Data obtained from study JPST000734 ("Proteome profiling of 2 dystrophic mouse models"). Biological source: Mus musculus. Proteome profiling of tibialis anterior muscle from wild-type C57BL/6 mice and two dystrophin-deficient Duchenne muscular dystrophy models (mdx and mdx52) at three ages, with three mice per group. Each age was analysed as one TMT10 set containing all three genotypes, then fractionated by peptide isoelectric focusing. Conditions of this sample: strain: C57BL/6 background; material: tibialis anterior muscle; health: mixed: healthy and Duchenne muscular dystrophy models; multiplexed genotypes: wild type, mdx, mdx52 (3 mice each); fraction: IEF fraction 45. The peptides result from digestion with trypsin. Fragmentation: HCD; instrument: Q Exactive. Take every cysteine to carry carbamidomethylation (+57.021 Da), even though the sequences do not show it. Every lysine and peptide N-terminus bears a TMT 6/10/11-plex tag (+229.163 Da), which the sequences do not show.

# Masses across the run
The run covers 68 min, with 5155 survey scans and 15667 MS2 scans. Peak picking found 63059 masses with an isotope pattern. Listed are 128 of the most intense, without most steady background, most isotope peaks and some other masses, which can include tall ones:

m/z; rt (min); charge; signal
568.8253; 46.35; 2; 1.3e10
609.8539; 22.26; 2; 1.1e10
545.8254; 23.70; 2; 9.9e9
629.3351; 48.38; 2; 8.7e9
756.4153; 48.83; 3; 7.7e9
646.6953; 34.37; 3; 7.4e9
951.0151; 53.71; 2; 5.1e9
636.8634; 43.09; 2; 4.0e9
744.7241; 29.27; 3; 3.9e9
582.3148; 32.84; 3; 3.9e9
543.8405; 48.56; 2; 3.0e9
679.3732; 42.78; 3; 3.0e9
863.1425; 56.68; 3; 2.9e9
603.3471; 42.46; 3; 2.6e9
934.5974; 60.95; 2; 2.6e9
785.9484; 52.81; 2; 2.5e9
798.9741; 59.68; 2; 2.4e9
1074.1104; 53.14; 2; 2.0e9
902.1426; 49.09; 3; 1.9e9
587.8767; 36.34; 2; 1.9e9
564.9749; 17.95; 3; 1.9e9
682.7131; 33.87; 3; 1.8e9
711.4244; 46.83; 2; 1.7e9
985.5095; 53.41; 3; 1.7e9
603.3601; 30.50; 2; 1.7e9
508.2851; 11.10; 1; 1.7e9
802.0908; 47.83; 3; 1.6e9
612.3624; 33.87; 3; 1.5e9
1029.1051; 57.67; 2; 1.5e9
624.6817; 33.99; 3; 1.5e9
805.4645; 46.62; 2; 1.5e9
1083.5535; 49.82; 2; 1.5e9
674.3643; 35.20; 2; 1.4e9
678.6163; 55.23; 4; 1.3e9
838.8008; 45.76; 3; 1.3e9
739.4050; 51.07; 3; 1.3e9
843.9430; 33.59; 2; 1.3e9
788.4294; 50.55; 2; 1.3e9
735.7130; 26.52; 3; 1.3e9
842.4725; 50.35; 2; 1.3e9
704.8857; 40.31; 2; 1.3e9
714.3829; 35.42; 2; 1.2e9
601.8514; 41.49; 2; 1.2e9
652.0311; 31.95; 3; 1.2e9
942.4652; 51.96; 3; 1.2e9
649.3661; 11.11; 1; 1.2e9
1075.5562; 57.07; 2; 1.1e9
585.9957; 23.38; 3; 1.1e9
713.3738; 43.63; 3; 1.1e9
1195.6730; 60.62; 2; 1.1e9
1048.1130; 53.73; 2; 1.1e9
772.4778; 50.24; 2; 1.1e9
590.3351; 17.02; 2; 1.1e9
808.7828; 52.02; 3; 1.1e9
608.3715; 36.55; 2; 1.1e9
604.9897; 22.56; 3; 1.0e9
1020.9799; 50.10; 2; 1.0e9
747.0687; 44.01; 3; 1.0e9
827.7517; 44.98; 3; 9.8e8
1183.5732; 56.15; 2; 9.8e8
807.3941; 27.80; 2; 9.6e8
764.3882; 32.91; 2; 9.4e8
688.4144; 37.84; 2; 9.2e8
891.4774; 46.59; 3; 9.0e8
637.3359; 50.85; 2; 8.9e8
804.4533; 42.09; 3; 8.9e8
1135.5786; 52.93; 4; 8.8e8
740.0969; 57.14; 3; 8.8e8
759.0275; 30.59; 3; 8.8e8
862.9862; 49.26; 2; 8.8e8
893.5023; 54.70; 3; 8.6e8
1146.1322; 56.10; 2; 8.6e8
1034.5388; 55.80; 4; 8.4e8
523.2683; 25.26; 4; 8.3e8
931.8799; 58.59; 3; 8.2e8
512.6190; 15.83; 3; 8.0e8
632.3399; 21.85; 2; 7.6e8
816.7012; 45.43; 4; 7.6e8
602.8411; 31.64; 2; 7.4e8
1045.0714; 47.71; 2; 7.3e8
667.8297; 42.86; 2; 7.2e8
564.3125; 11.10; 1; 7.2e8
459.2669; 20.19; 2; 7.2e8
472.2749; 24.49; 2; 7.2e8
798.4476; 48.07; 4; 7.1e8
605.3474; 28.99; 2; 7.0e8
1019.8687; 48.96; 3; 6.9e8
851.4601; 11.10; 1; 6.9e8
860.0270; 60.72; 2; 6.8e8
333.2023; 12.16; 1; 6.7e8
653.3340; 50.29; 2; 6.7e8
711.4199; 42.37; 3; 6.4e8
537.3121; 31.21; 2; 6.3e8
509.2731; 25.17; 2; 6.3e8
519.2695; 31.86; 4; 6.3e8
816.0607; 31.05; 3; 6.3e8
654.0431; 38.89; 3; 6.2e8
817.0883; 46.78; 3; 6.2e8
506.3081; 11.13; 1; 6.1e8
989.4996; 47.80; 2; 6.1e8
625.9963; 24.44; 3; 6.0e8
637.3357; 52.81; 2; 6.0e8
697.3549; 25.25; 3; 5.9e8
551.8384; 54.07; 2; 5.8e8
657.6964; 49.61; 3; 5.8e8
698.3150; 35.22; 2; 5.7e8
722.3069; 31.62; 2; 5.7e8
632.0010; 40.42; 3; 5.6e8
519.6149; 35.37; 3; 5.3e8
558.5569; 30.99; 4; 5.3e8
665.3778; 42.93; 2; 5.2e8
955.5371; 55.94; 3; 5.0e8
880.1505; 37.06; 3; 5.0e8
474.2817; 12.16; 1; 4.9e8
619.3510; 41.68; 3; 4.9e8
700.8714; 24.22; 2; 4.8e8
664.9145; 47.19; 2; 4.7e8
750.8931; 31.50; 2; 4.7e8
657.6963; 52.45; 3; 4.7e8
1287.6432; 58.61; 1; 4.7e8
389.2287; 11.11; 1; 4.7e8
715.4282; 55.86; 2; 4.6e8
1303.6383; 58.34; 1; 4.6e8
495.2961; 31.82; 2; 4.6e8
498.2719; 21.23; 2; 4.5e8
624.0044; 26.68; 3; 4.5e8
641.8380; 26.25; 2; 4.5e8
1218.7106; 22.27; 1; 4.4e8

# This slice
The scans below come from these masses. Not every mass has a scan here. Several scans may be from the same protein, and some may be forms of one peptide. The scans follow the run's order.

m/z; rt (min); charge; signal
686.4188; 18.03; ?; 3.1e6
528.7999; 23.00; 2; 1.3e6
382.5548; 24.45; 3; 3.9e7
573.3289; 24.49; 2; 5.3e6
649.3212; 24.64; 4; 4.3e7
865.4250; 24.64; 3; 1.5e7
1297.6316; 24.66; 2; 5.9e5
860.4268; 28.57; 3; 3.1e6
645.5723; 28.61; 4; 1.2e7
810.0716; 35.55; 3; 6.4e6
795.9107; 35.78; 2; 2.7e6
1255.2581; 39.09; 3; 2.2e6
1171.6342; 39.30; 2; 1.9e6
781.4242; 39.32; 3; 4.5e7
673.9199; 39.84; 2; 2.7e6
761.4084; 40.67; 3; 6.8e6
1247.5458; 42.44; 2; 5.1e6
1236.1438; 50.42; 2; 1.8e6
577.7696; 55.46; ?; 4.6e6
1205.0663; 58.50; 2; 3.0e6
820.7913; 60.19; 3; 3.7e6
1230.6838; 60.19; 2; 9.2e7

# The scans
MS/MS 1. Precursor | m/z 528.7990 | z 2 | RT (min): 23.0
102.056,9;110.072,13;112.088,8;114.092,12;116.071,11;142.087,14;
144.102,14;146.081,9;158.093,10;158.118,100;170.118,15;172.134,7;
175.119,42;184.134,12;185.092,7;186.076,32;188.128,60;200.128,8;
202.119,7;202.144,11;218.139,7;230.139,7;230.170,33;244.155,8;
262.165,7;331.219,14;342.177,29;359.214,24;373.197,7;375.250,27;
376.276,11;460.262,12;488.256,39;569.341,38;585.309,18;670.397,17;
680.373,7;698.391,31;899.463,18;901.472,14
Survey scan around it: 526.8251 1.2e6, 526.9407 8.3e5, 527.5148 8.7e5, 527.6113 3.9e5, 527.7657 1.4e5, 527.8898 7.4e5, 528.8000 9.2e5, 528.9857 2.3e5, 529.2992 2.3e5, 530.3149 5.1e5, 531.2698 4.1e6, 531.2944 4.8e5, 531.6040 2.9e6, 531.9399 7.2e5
Ion assignments: y1 (175.12), y5 (569.34), b1 (359.21), b2 (488.26), b3 (585.31), b4 (698.39), y1-NH3 (158.09), y3-NH3 (342.18), a1 (331.22), a2 (460.26), a4 (670.40), immonium E (102.06), immonium R-NH3 (112.09), intact tag (230.17)
Top hit: EEPLPSR
Posterior probability: 0.45
Next best: EEPPSLR [0.15]
Source protein: Arf-GAP with Rho-GAP domain, ANK repeat and PH domain-containing protein 1 (Arap1, Q4LDD4), if the peptide is right

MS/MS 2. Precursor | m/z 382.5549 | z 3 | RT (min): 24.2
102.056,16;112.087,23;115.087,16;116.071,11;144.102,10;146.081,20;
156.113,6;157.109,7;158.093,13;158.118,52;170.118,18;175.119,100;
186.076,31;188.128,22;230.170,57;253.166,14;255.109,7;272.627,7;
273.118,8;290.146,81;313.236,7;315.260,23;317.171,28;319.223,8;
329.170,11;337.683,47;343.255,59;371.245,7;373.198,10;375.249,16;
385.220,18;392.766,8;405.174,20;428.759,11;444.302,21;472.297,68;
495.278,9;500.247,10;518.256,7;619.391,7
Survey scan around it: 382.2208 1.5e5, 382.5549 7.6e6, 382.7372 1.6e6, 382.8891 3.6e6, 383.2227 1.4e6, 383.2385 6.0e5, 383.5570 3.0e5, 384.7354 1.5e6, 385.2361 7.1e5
Ion assignments: y1 (175.12), y2 (290.15), y3 (405.17), y5 2+ (337.68), b1 (343.26), b2 (472.30), b4 2+ (371.25), b5 2+ (428.76), y1-H2O (157.11), y1-NH3 (158.09), y2-NH3 (273.12), y4-NH3 2+ (272.63), y5-NH3 2+ (329.17), a1 (315.26), a2 (444.30), LRD internal (385.22), LRDD internal (500.25), immonium E (102.06), immonium R-NH3 (112.09), intact tag (230.17)
Top hit: LELRDDR
Posterior probability: 0.99
Source protein: Striated muscle-specific serine/threonine-protein kinase (Speg, Q62407)

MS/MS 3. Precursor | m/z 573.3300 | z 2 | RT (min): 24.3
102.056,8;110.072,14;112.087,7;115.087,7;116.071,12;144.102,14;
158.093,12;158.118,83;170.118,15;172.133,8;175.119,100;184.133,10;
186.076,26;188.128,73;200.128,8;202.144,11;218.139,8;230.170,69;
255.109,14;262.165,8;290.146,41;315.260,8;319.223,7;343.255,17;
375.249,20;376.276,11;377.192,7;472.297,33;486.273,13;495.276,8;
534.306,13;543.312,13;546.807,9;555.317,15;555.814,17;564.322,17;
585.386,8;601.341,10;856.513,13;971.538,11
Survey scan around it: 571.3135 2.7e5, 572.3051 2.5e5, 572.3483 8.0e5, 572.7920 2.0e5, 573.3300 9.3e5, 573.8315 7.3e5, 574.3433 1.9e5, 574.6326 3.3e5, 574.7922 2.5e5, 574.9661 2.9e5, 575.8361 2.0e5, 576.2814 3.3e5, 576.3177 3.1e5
The same neutral mass as scan 2, in a different charge state and at about the same time. The peaks in common include that scan's b1, b2, y1 and y2.
Ion assignments: y1 (175.12), y2 (290.15), b1 (343.26), b2 (472.30), b3 (585.39), b5 (856.51), b6 (971.54), b6 2+ (486.27), y1-NH3 (158.09), a1 (315.26), parent-H2O 2+ (564.32), immonium E (102.06), immonium R-NH3 (112.09), intact tag (230.17)
Top hit: LELRDDR
Posterior probability: 0.98
Source protein: Striated muscle-specific serine/threonine-protein kinase (Speg, Q62407)

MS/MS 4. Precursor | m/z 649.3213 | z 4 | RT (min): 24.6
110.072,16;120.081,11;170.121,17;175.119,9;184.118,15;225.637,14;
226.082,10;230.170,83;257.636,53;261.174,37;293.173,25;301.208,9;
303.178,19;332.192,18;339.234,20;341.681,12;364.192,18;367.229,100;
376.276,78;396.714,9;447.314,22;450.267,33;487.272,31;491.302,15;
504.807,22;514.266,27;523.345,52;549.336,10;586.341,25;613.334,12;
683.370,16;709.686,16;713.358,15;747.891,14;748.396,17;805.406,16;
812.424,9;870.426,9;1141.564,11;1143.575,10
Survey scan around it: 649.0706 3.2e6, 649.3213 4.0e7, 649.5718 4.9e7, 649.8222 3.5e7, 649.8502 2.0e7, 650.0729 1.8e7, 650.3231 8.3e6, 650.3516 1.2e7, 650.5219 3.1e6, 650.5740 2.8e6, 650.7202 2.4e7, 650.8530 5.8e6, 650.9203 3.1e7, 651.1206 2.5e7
Ion assignments: y1 (376.28), y2 (523.35), y6 2+ (504.81), y9 2+ (683.37), y10 2+ (747.89), y11 2+ (805.41), b1 (367.23), b1 2+ (184.12), b2 (514.27), b2 2+ (257.64), b3 (613.33), b4 2+ (364.19), b2-CH4SO (450.27), b3-CH4SO (549.34), a1 (339.23), immonium H (110.07), immonium F (120.08), intact tag (230.17), y10 2+ 13C (748.40)
Top hit: HM[+15.9949]VNEEDENQDRETVFK
Posterior probability: 0.99
Source protein: Nexilin (Nexn, Q7TPW1)

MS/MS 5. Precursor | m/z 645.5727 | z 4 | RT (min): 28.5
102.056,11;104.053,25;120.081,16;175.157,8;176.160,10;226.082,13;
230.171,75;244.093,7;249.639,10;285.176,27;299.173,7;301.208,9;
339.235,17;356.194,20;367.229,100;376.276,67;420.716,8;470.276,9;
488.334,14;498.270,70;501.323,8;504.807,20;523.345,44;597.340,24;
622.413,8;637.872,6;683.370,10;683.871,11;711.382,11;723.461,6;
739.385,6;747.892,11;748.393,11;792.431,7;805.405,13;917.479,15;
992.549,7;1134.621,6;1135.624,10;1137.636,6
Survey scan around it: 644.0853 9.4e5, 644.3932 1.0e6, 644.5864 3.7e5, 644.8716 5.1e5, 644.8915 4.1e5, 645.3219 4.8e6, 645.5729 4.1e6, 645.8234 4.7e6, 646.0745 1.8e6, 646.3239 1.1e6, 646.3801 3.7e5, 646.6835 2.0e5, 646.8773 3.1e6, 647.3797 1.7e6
Ion assignments: y1 (376.28), y2 (523.35), y3 (622.41), y4 (723.46), y6 2+ (504.81), y9 2+ (683.37), y10 2+ (747.89), y11 2+ (805.41), b1 (367.23), b2 (498.27), b2 2+ (249.64), b3 (597.34), b3 2+ (299.17), b4 (711.38), b4 2+ (356.19), b5 2+ (420.72), y10-NH3 2+ (739.39), a1 (339.24), a2 (470.28), NE-H2O internal (226.08), NE internal (244.09), immonium E (102.06), immonium M (104.05), immonium F (120.08), intact tag (230.17), y9 2+ 13C (683.87), y10 2+ 13C (748.39)
Top hit: HMVNEEDENQDRETVFK with an M+1 precursor
Posterior probability: 0.99
Source protein: Nexilin (Nexn, Q7TPW1)

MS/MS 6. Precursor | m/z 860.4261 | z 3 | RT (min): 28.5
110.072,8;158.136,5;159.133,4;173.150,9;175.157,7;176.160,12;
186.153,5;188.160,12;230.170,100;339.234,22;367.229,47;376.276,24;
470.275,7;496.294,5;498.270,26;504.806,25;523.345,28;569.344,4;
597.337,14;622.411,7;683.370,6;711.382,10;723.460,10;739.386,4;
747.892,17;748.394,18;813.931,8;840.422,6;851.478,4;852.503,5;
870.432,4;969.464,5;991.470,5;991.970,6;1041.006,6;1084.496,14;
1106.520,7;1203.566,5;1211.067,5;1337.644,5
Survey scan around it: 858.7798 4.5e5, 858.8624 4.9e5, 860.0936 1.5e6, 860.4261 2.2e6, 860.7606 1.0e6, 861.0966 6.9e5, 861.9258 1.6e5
Ion assignments: y1 (376.28), y2 (523.35), y3 (622.41), y4 (723.46), y5 (852.50), y6 2+ (504.81), y9 2+ (683.37), y10 2+ (747.89), y14 2+ (991.47), y15 2+ (1041.01), y16 2+ (1106.52), b1 (367.23), b2 (498.27), b3 (597.34), b4 (711.38), b5 (840.42), b6 (969.46), b7 (1084.50), y6-NH3 2+ (496.29), a1 (339.23), a2 (470.28), a3 (569.34), immonium H (110.07), intact tag (230.17), y10 2+ 13C (748.39), y14 2+ 13C (991.97)
Top hit: HMVNEEDENQDRETVFK with an M+1 precursor
Posterior probability: 0.99
Source protein: Nexilin (Nexn, Q7TPW1)

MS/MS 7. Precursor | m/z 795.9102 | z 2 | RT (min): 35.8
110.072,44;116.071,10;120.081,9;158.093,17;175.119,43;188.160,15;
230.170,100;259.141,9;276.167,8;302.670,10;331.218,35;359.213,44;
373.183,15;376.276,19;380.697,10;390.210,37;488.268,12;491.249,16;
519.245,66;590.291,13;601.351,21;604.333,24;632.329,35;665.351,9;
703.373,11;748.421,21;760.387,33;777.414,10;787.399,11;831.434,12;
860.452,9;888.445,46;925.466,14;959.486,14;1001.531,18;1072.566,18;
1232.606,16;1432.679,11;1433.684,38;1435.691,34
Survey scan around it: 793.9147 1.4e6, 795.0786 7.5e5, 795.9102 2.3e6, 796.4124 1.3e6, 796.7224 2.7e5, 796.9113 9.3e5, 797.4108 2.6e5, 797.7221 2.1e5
Ion assignments: y1 (175.12), y2 (276.17), y3 (390.21), y5 (590.29), y6 (703.37), y7 (831.43), y8 (959.49), y10 (1232.61), b1 (359.21), b2 (519.25), b3 (632.33), b4 (760.39), b5 (888.45), b6 (1001.53), b7 (1072.57), y1-NH3 (158.09), y2-NH3 (259.14), y3-NH3 (373.18), a1 (331.22), a2 (491.25), a3 (604.33), a5 (860.45), parent-NH3 2+ (787.40), intact tag (230.17)
Top hit: ECIQQLAENTR
Posterior probability: 0.99
Source protein: Serine palmitoyltransferase 2 (Sptlc2, P97363)

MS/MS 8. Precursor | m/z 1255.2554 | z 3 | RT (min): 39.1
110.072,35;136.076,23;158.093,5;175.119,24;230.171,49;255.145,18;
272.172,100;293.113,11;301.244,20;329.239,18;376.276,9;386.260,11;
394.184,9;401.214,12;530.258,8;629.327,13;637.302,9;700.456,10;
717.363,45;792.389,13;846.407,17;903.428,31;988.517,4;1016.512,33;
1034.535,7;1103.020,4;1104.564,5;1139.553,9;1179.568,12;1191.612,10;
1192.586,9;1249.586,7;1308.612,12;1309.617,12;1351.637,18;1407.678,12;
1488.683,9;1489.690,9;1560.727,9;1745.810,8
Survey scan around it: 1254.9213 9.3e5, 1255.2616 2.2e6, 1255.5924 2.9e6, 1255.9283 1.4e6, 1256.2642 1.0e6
Ion assignments: y1 (175.12), y2 (272.17), y3 (401.21), y4 (530.26), y5 (629.33), y6 (792.39), y9 (1104.56), y10 (1191.61), y11 (1351.64), y12 (1488.68), b1 (329.24), b2 (386.26), b5 (717.36), b6 (846.41), b7 (903.43), b8 (1016.51), b9 (1179.57), b10 (1308.61), b11 (1407.68), y1-NH3 (158.09), y2-NH3 (255.15), a1 (301.24), a8 (988.52), YE internal (293.11), HGQA internal (394.18), immonium H (110.07), immonium Y (136.08), intact tag (230.17), b10 13C (1309.62), y12 13C (1489.69)
Top hit: VGSEDEGLYEVSATNTHGQAHCSAQLYVEEPR with an M+1 precursor
Posterior probability: 0.50
Next best: VGSEDEGLYEVSATNTHGQ[+0.9840]AHCSAQLYVEEPR [0.30]; VGSEDEGLYEVSATN[+0.9840]THGQAHCSAQLYVEEPR [0.20]
Source protein: Striated muscle-specific serine/threonine-protein kinase (Speg, Q62407)

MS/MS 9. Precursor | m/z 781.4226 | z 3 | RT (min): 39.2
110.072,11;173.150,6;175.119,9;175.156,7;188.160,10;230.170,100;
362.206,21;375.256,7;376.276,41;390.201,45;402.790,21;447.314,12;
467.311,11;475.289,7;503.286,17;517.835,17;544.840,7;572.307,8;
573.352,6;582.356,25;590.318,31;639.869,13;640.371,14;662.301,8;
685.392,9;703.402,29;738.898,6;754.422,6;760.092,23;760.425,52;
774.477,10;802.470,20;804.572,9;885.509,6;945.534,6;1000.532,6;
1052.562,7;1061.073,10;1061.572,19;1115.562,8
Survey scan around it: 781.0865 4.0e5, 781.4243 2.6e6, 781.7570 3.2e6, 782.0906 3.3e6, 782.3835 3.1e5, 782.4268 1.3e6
Ion assignments: y1 (376.28), y3 (804.57), y3 2+ (402.79), y4 2+ (467.31), y5 2+ (517.84), y6 2+ (582.36), y7 2+ (639.87), b1 (390.20), b2 (503.29), b3 (590.32), b4 (703.40), b5 (802.47), y6-H2O 2+ (573.35), b3-H2O (572.31), b4-H2O (685.39), b6-CH4SO (885.51), b7-CH4SO (1000.53), b8-CH4SO (1115.56), a1 (362.21), a2 (475.29), a5 (774.48), parent-CH4SO 3+ (760.09), intact tag (230.17), y7 2+ 13C (640.37), parent-CH4SO 3+ 13C (760.43)
Top hit: CLSLVM[+15.9949]DDETEAKK
Posterior probability: 0.99
Source protein: Nexilin (Nexn, Q7TPW1)

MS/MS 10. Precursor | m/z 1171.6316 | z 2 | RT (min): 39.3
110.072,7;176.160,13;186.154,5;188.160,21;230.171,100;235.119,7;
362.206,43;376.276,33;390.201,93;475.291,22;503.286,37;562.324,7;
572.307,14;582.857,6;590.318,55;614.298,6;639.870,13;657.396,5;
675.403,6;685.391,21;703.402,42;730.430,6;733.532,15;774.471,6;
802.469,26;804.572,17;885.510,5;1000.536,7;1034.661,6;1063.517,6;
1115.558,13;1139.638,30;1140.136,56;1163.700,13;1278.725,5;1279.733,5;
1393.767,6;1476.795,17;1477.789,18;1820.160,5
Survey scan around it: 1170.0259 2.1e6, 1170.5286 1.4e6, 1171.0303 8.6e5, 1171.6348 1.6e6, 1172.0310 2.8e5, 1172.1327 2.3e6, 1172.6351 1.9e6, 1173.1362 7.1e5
Same neutral mass as scan 9, at another charge and at about the same time. Shared peaks include scan 9's b1, b2, b3, b4, b5, y1, y3 and y7 2+.
Ion assignments: y1 (376.28), y2 (733.53), y3 (804.57), y5 (1034.66), y6 (1163.70), y7 (1278.73), y7 2+ (639.87), y8 (1393.77), b1 (390.20), b2 (503.29), b3 (590.32), b4 (703.40), b5 (802.47), y9-CH4SO (1476.80), b3-H2O (572.31), b4-H2O (685.39), b6-CH4SO (885.51), b7-CH4SO (1000.54), b8-CH4SO (1115.56), a1 (362.21), a2 (475.29), a3 (562.32), a4 (675.40), a5 (774.47), parent-CH4SO 2+ (1139.64), intact tag (230.17), parent-CH4SO 2+ 13C (1140.14), y7 13C (1279.73), y9-CH4SO 13C (1477.79)
Top hit: CLSLVM[+15.9949]DDETEAKK
Posterior probability: 0.99
Source protein: Nexilin (Nexn, Q7TPW1)

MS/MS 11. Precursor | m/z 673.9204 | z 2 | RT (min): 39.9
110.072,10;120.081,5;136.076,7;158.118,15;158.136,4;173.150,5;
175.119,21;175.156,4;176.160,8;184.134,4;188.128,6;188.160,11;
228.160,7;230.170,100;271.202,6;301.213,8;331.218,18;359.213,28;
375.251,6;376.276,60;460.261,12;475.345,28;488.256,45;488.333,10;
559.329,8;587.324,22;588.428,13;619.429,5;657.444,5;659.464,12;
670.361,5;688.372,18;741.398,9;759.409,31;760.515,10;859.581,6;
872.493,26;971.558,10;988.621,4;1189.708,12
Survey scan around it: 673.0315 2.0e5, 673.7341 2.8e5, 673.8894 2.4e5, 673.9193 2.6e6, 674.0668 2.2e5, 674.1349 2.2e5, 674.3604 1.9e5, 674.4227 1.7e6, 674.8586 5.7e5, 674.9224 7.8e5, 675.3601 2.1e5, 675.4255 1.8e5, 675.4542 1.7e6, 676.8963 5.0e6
Ion assignments: y1 (376.28), y2 (475.35), y3 (588.43), y4 (659.46), y5 (760.52), y6 (859.58), y7 (988.62), b1 (359.21), b2 (488.26), b3 (587.32), b4 (688.37), b5 (759.41), b6 (872.49), b7 (971.56), b4-H2O (670.36), b5-H2O (741.40), a1 (331.22), a2 (460.26), a3 (559.33), intact tag (230.17)
Top hit: EEVTAIVK
Posterior probability: 0.99
Source protein: Arf-GAP with Rho-GAP domain, ANK repeat and PH domain-containing protein 1 (Arap1, Q4LDD4)

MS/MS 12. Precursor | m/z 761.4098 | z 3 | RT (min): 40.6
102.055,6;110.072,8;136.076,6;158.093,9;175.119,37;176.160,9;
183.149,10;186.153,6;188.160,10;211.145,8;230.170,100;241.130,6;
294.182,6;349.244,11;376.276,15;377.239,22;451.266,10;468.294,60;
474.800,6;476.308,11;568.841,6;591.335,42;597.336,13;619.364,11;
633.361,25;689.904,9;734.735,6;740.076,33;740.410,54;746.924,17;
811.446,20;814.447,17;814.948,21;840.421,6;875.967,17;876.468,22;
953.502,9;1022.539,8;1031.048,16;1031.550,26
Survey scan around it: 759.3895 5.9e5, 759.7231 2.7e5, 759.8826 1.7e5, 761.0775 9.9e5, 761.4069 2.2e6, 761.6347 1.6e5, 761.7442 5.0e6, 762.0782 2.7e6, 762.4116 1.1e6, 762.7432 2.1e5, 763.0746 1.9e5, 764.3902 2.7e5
Ion assignments: y1 (175.12), y14 2+ (953.50), b1 (377.24), b2 (476.31), b3 (591.34), b4 2+ (474.80), b6 2+ (568.84), b7 2+ (633.36), b8 2+ (689.90), b9 2+ (746.92), b10 2+ (811.45), b11 2+ (875.97), y1-NH3 (158.09), y4-CH4SO (468.29), y5-CH4SO (597.34), y7-CH4SO (840.42), a1 (349.24), parent-CH4SO 3+ (740.08), immonium E (102.06), intact tag (230.17), parent-CH4SO 3+ 13C (740.41), b11 2+ 13C (876.47)
Top hit: FVDKSTELNEEPLM[+15.9949]R
Posterior probability: 0.99
Source protein: Collagen alpha-3(VI) chain (Col6a3, E9PWQ3)

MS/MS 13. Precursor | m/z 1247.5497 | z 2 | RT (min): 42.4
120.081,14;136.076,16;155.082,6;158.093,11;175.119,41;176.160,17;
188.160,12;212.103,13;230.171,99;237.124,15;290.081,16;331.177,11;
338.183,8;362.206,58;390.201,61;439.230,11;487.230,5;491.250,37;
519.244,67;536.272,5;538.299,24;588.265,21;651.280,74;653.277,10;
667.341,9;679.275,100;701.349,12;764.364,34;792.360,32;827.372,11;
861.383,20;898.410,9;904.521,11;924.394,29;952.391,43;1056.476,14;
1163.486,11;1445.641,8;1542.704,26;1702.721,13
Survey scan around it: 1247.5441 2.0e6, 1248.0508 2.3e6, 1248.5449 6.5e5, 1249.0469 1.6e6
Ion assignments: y1 (175.12), y2 (338.18), y3 (439.23), y4 (538.30), y5 (667.34), y6 (827.37), y7 (898.41), y9 (1056.48), y13 (1445.64), y14 (1542.70), y15 (1702.72), b1 (390.20), b2 (519.24), b3 (679.28), b4 (792.36), b5 (952.39), b8 (1163.49), y1-NH3 (158.09), a1 (362.21), a2 (491.25), a3 (651.28), a4 (764.36), a5 (924.39), PG internal (155.08), PGG internal (212.10), EC internal (290.08), PGGFQ internal (487.23), immonium F (120.08), immonium Y (136.08), intact tag (230.17)
Top hit: CECICPGGFQGTACEVTYR
Posterior probability: 0.99
Source protein: Complement component C8 beta chain (C8b, Q8BH35)

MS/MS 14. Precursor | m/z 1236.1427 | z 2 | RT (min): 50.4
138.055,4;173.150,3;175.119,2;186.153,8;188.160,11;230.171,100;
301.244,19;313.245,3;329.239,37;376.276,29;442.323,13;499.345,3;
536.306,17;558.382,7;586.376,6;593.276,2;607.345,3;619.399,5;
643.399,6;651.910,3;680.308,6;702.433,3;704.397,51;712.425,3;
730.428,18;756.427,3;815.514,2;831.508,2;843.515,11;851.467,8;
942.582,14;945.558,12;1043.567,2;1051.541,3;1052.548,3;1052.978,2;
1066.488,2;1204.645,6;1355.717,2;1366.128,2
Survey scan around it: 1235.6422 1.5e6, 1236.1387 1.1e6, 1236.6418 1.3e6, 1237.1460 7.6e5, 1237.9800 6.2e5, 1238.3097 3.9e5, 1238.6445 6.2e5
Ion assignments: y1 (376.28), y2 (536.31), y3 (607.35), y4 (704.40), y5 (851.47), y7 (1051.54), b1 (329.24), b2 (442.32), b3 (499.35), b4 (586.38), b5 (643.40), b6 (730.43), b7 (843.52), b8 (942.58), b6-H2O (712.43), a1 (301.24), a4 (558.38), a6 (702.43), a7 (815.51), intact tag (230.17), y7 13C (1052.55)
Top hit: VLGSGSLVSM[+15.9949]QDEAFPACK with an M+1 precursor
Posterior probability: 0.99
Source protein: Microtubule-associated protein 1S (Map1s, Q8C052)

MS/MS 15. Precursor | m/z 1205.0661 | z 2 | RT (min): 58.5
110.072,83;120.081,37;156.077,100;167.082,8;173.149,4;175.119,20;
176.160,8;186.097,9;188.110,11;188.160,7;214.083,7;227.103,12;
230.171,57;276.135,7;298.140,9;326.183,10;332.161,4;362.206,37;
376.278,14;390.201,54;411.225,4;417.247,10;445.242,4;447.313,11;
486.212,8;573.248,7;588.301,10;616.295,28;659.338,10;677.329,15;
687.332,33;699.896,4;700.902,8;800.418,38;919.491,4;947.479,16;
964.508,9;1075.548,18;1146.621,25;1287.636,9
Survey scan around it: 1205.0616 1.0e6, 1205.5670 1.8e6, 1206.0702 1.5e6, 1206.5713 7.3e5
Ion assignments: y1 (156.08), y3 (326.18), y4 (486.21), y5 (573.25), b1 (390.20), b3 (616.30), b4 (687.33), b5 (800.42), b6 (947.48), b7 (1075.55), a1 (362.21), a3 (588.30), a4 (659.34), a6 (919.49), PE internal (227.10), FQ internal (276.14), PEA internal (298.14), PSF internal (332.16), PEAL internal (411.23), PSFL internal (445.24), immonium H (110.07), immonium F (120.08), intact tag (230.17)
Top hit: CPEALFQPSFLGMESCGIH
Posterior probability: 0.99
Source protein: Actin, cytoplasmic 2 (Actg1, P63260) (or a close relative)

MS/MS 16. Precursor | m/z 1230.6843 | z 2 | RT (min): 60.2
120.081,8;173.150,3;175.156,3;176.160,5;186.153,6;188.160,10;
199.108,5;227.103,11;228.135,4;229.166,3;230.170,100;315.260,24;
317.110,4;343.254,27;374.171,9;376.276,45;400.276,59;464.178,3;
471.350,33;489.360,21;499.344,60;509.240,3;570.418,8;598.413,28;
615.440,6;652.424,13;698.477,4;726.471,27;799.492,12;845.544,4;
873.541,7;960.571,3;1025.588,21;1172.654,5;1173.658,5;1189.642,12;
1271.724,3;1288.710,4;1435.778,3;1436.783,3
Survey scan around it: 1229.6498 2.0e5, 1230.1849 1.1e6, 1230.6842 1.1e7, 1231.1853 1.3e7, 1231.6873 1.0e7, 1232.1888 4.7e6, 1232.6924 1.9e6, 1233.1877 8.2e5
Ion assignments: y1 (376.28), y2 (489.36), y3 (652.42), y4 (799.49), y6 (1025.59), y7 (1172.65), y8 (1271.72), b1 (343.25), b2 (400.28), b3 (499.34), b4 (598.41), b5 (726.47), b6 (873.54), b7 (960.57), b9 (1189.64), b10 (1288.71), b11 (1435.78), a1 (315.26), a3 (471.35), a4 (570.42), a5 (698.48), a6 (845.54), PE-CO internal (199.11), PE internal (227.10), VQ internal (228.14), SND internal (317.11), FPE internal (374.17), FSND internal (464.18), immonium F (120.08), intact tag (230.17), y7 13C (1173.66), b11 13C (1436.78)
Top hit: IGVVQFSNDVFPEFYLK
Posterior probability: 0.99
Source protein: Collagen alpha-3(VI) chain (Col6a3, E9PWQ3)

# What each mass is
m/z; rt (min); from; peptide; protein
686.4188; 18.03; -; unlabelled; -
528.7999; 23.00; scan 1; EEPLPSR (only a guess); Arap1, if the peptide is right
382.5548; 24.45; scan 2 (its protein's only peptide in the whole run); LELRDDR; Speg (rests on one peptide)
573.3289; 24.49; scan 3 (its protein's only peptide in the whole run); LELRDDR; Speg (rests on one peptide)
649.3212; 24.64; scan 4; HM[+15.9949]VNEEDENQDRETVFK; Nexn
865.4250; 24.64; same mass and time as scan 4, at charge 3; HM[+15.9949]VNEEDENQDRETVFK; Nexn
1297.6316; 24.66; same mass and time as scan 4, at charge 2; HM[+15.9949]VNEEDENQDRETVFK; Nexn
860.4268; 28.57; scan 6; HMVNEEDENQDRETVFK with an M+1 precursor; Nexn
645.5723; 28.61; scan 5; HMVNEEDENQDRETVFK with an M+1 precursor; Nexn
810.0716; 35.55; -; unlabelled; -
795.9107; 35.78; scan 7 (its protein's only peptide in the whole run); ECIQQLAENTR; Sptlc2 (rests on one peptide)
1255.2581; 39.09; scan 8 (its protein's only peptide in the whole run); VGSEDEGLYEVSATNTHGQAHCSAQLYVEEPR with an M+1 precursor (uncertain); Speg (rests on one peptide)
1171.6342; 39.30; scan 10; CLSLVM[+15.9949]DDETEAKK; Nexn
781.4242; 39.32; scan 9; CLSLVM[+15.9949]DDETEAKK; Nexn
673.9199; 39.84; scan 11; EEVTAIVK; Arap1
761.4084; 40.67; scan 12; FVDKSTELNEEPLM[+15.9949]R; Col6a3
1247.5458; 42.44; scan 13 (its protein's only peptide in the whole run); CECICPGGFQGTACEVTYR; C8b (rests on one peptide)
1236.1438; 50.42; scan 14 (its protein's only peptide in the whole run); VLGSGSLVSM[+15.9949]QDEAFPACK with an M+1 precursor; Map1s (rests on one peptide)
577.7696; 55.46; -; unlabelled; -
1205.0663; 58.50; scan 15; CPEALFQPSFLGMESCGIH; Actg1 (or a close relative)
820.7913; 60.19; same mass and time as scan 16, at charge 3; IGVVQFSNDVFPEFYLK; Col6a3
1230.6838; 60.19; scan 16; IGVVQFSNDVFPEFYLK; Col6a3

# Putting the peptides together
- Scans 2, 3 and 8: 2 peptides of Striated muscle-specific serine/threonine-protein kinase (Speg, Q62407). These scans cover residues 149-155 and 1131-1162 of its 3262 residues.
- Scans 4, 5, 6, 9 and 10: 2 peptides of Nexilin (Nexn, Q7TPW1). These scans cover residues 157-170 and 218-234 of its 607 residues.
- Scans 12 and 16: 2 peptides of Collagen alpha-3(VI) chain (Col6a3, E9PWQ3). These scans cover residues 1472-1488 and 2794-2808 of its 3284 residues.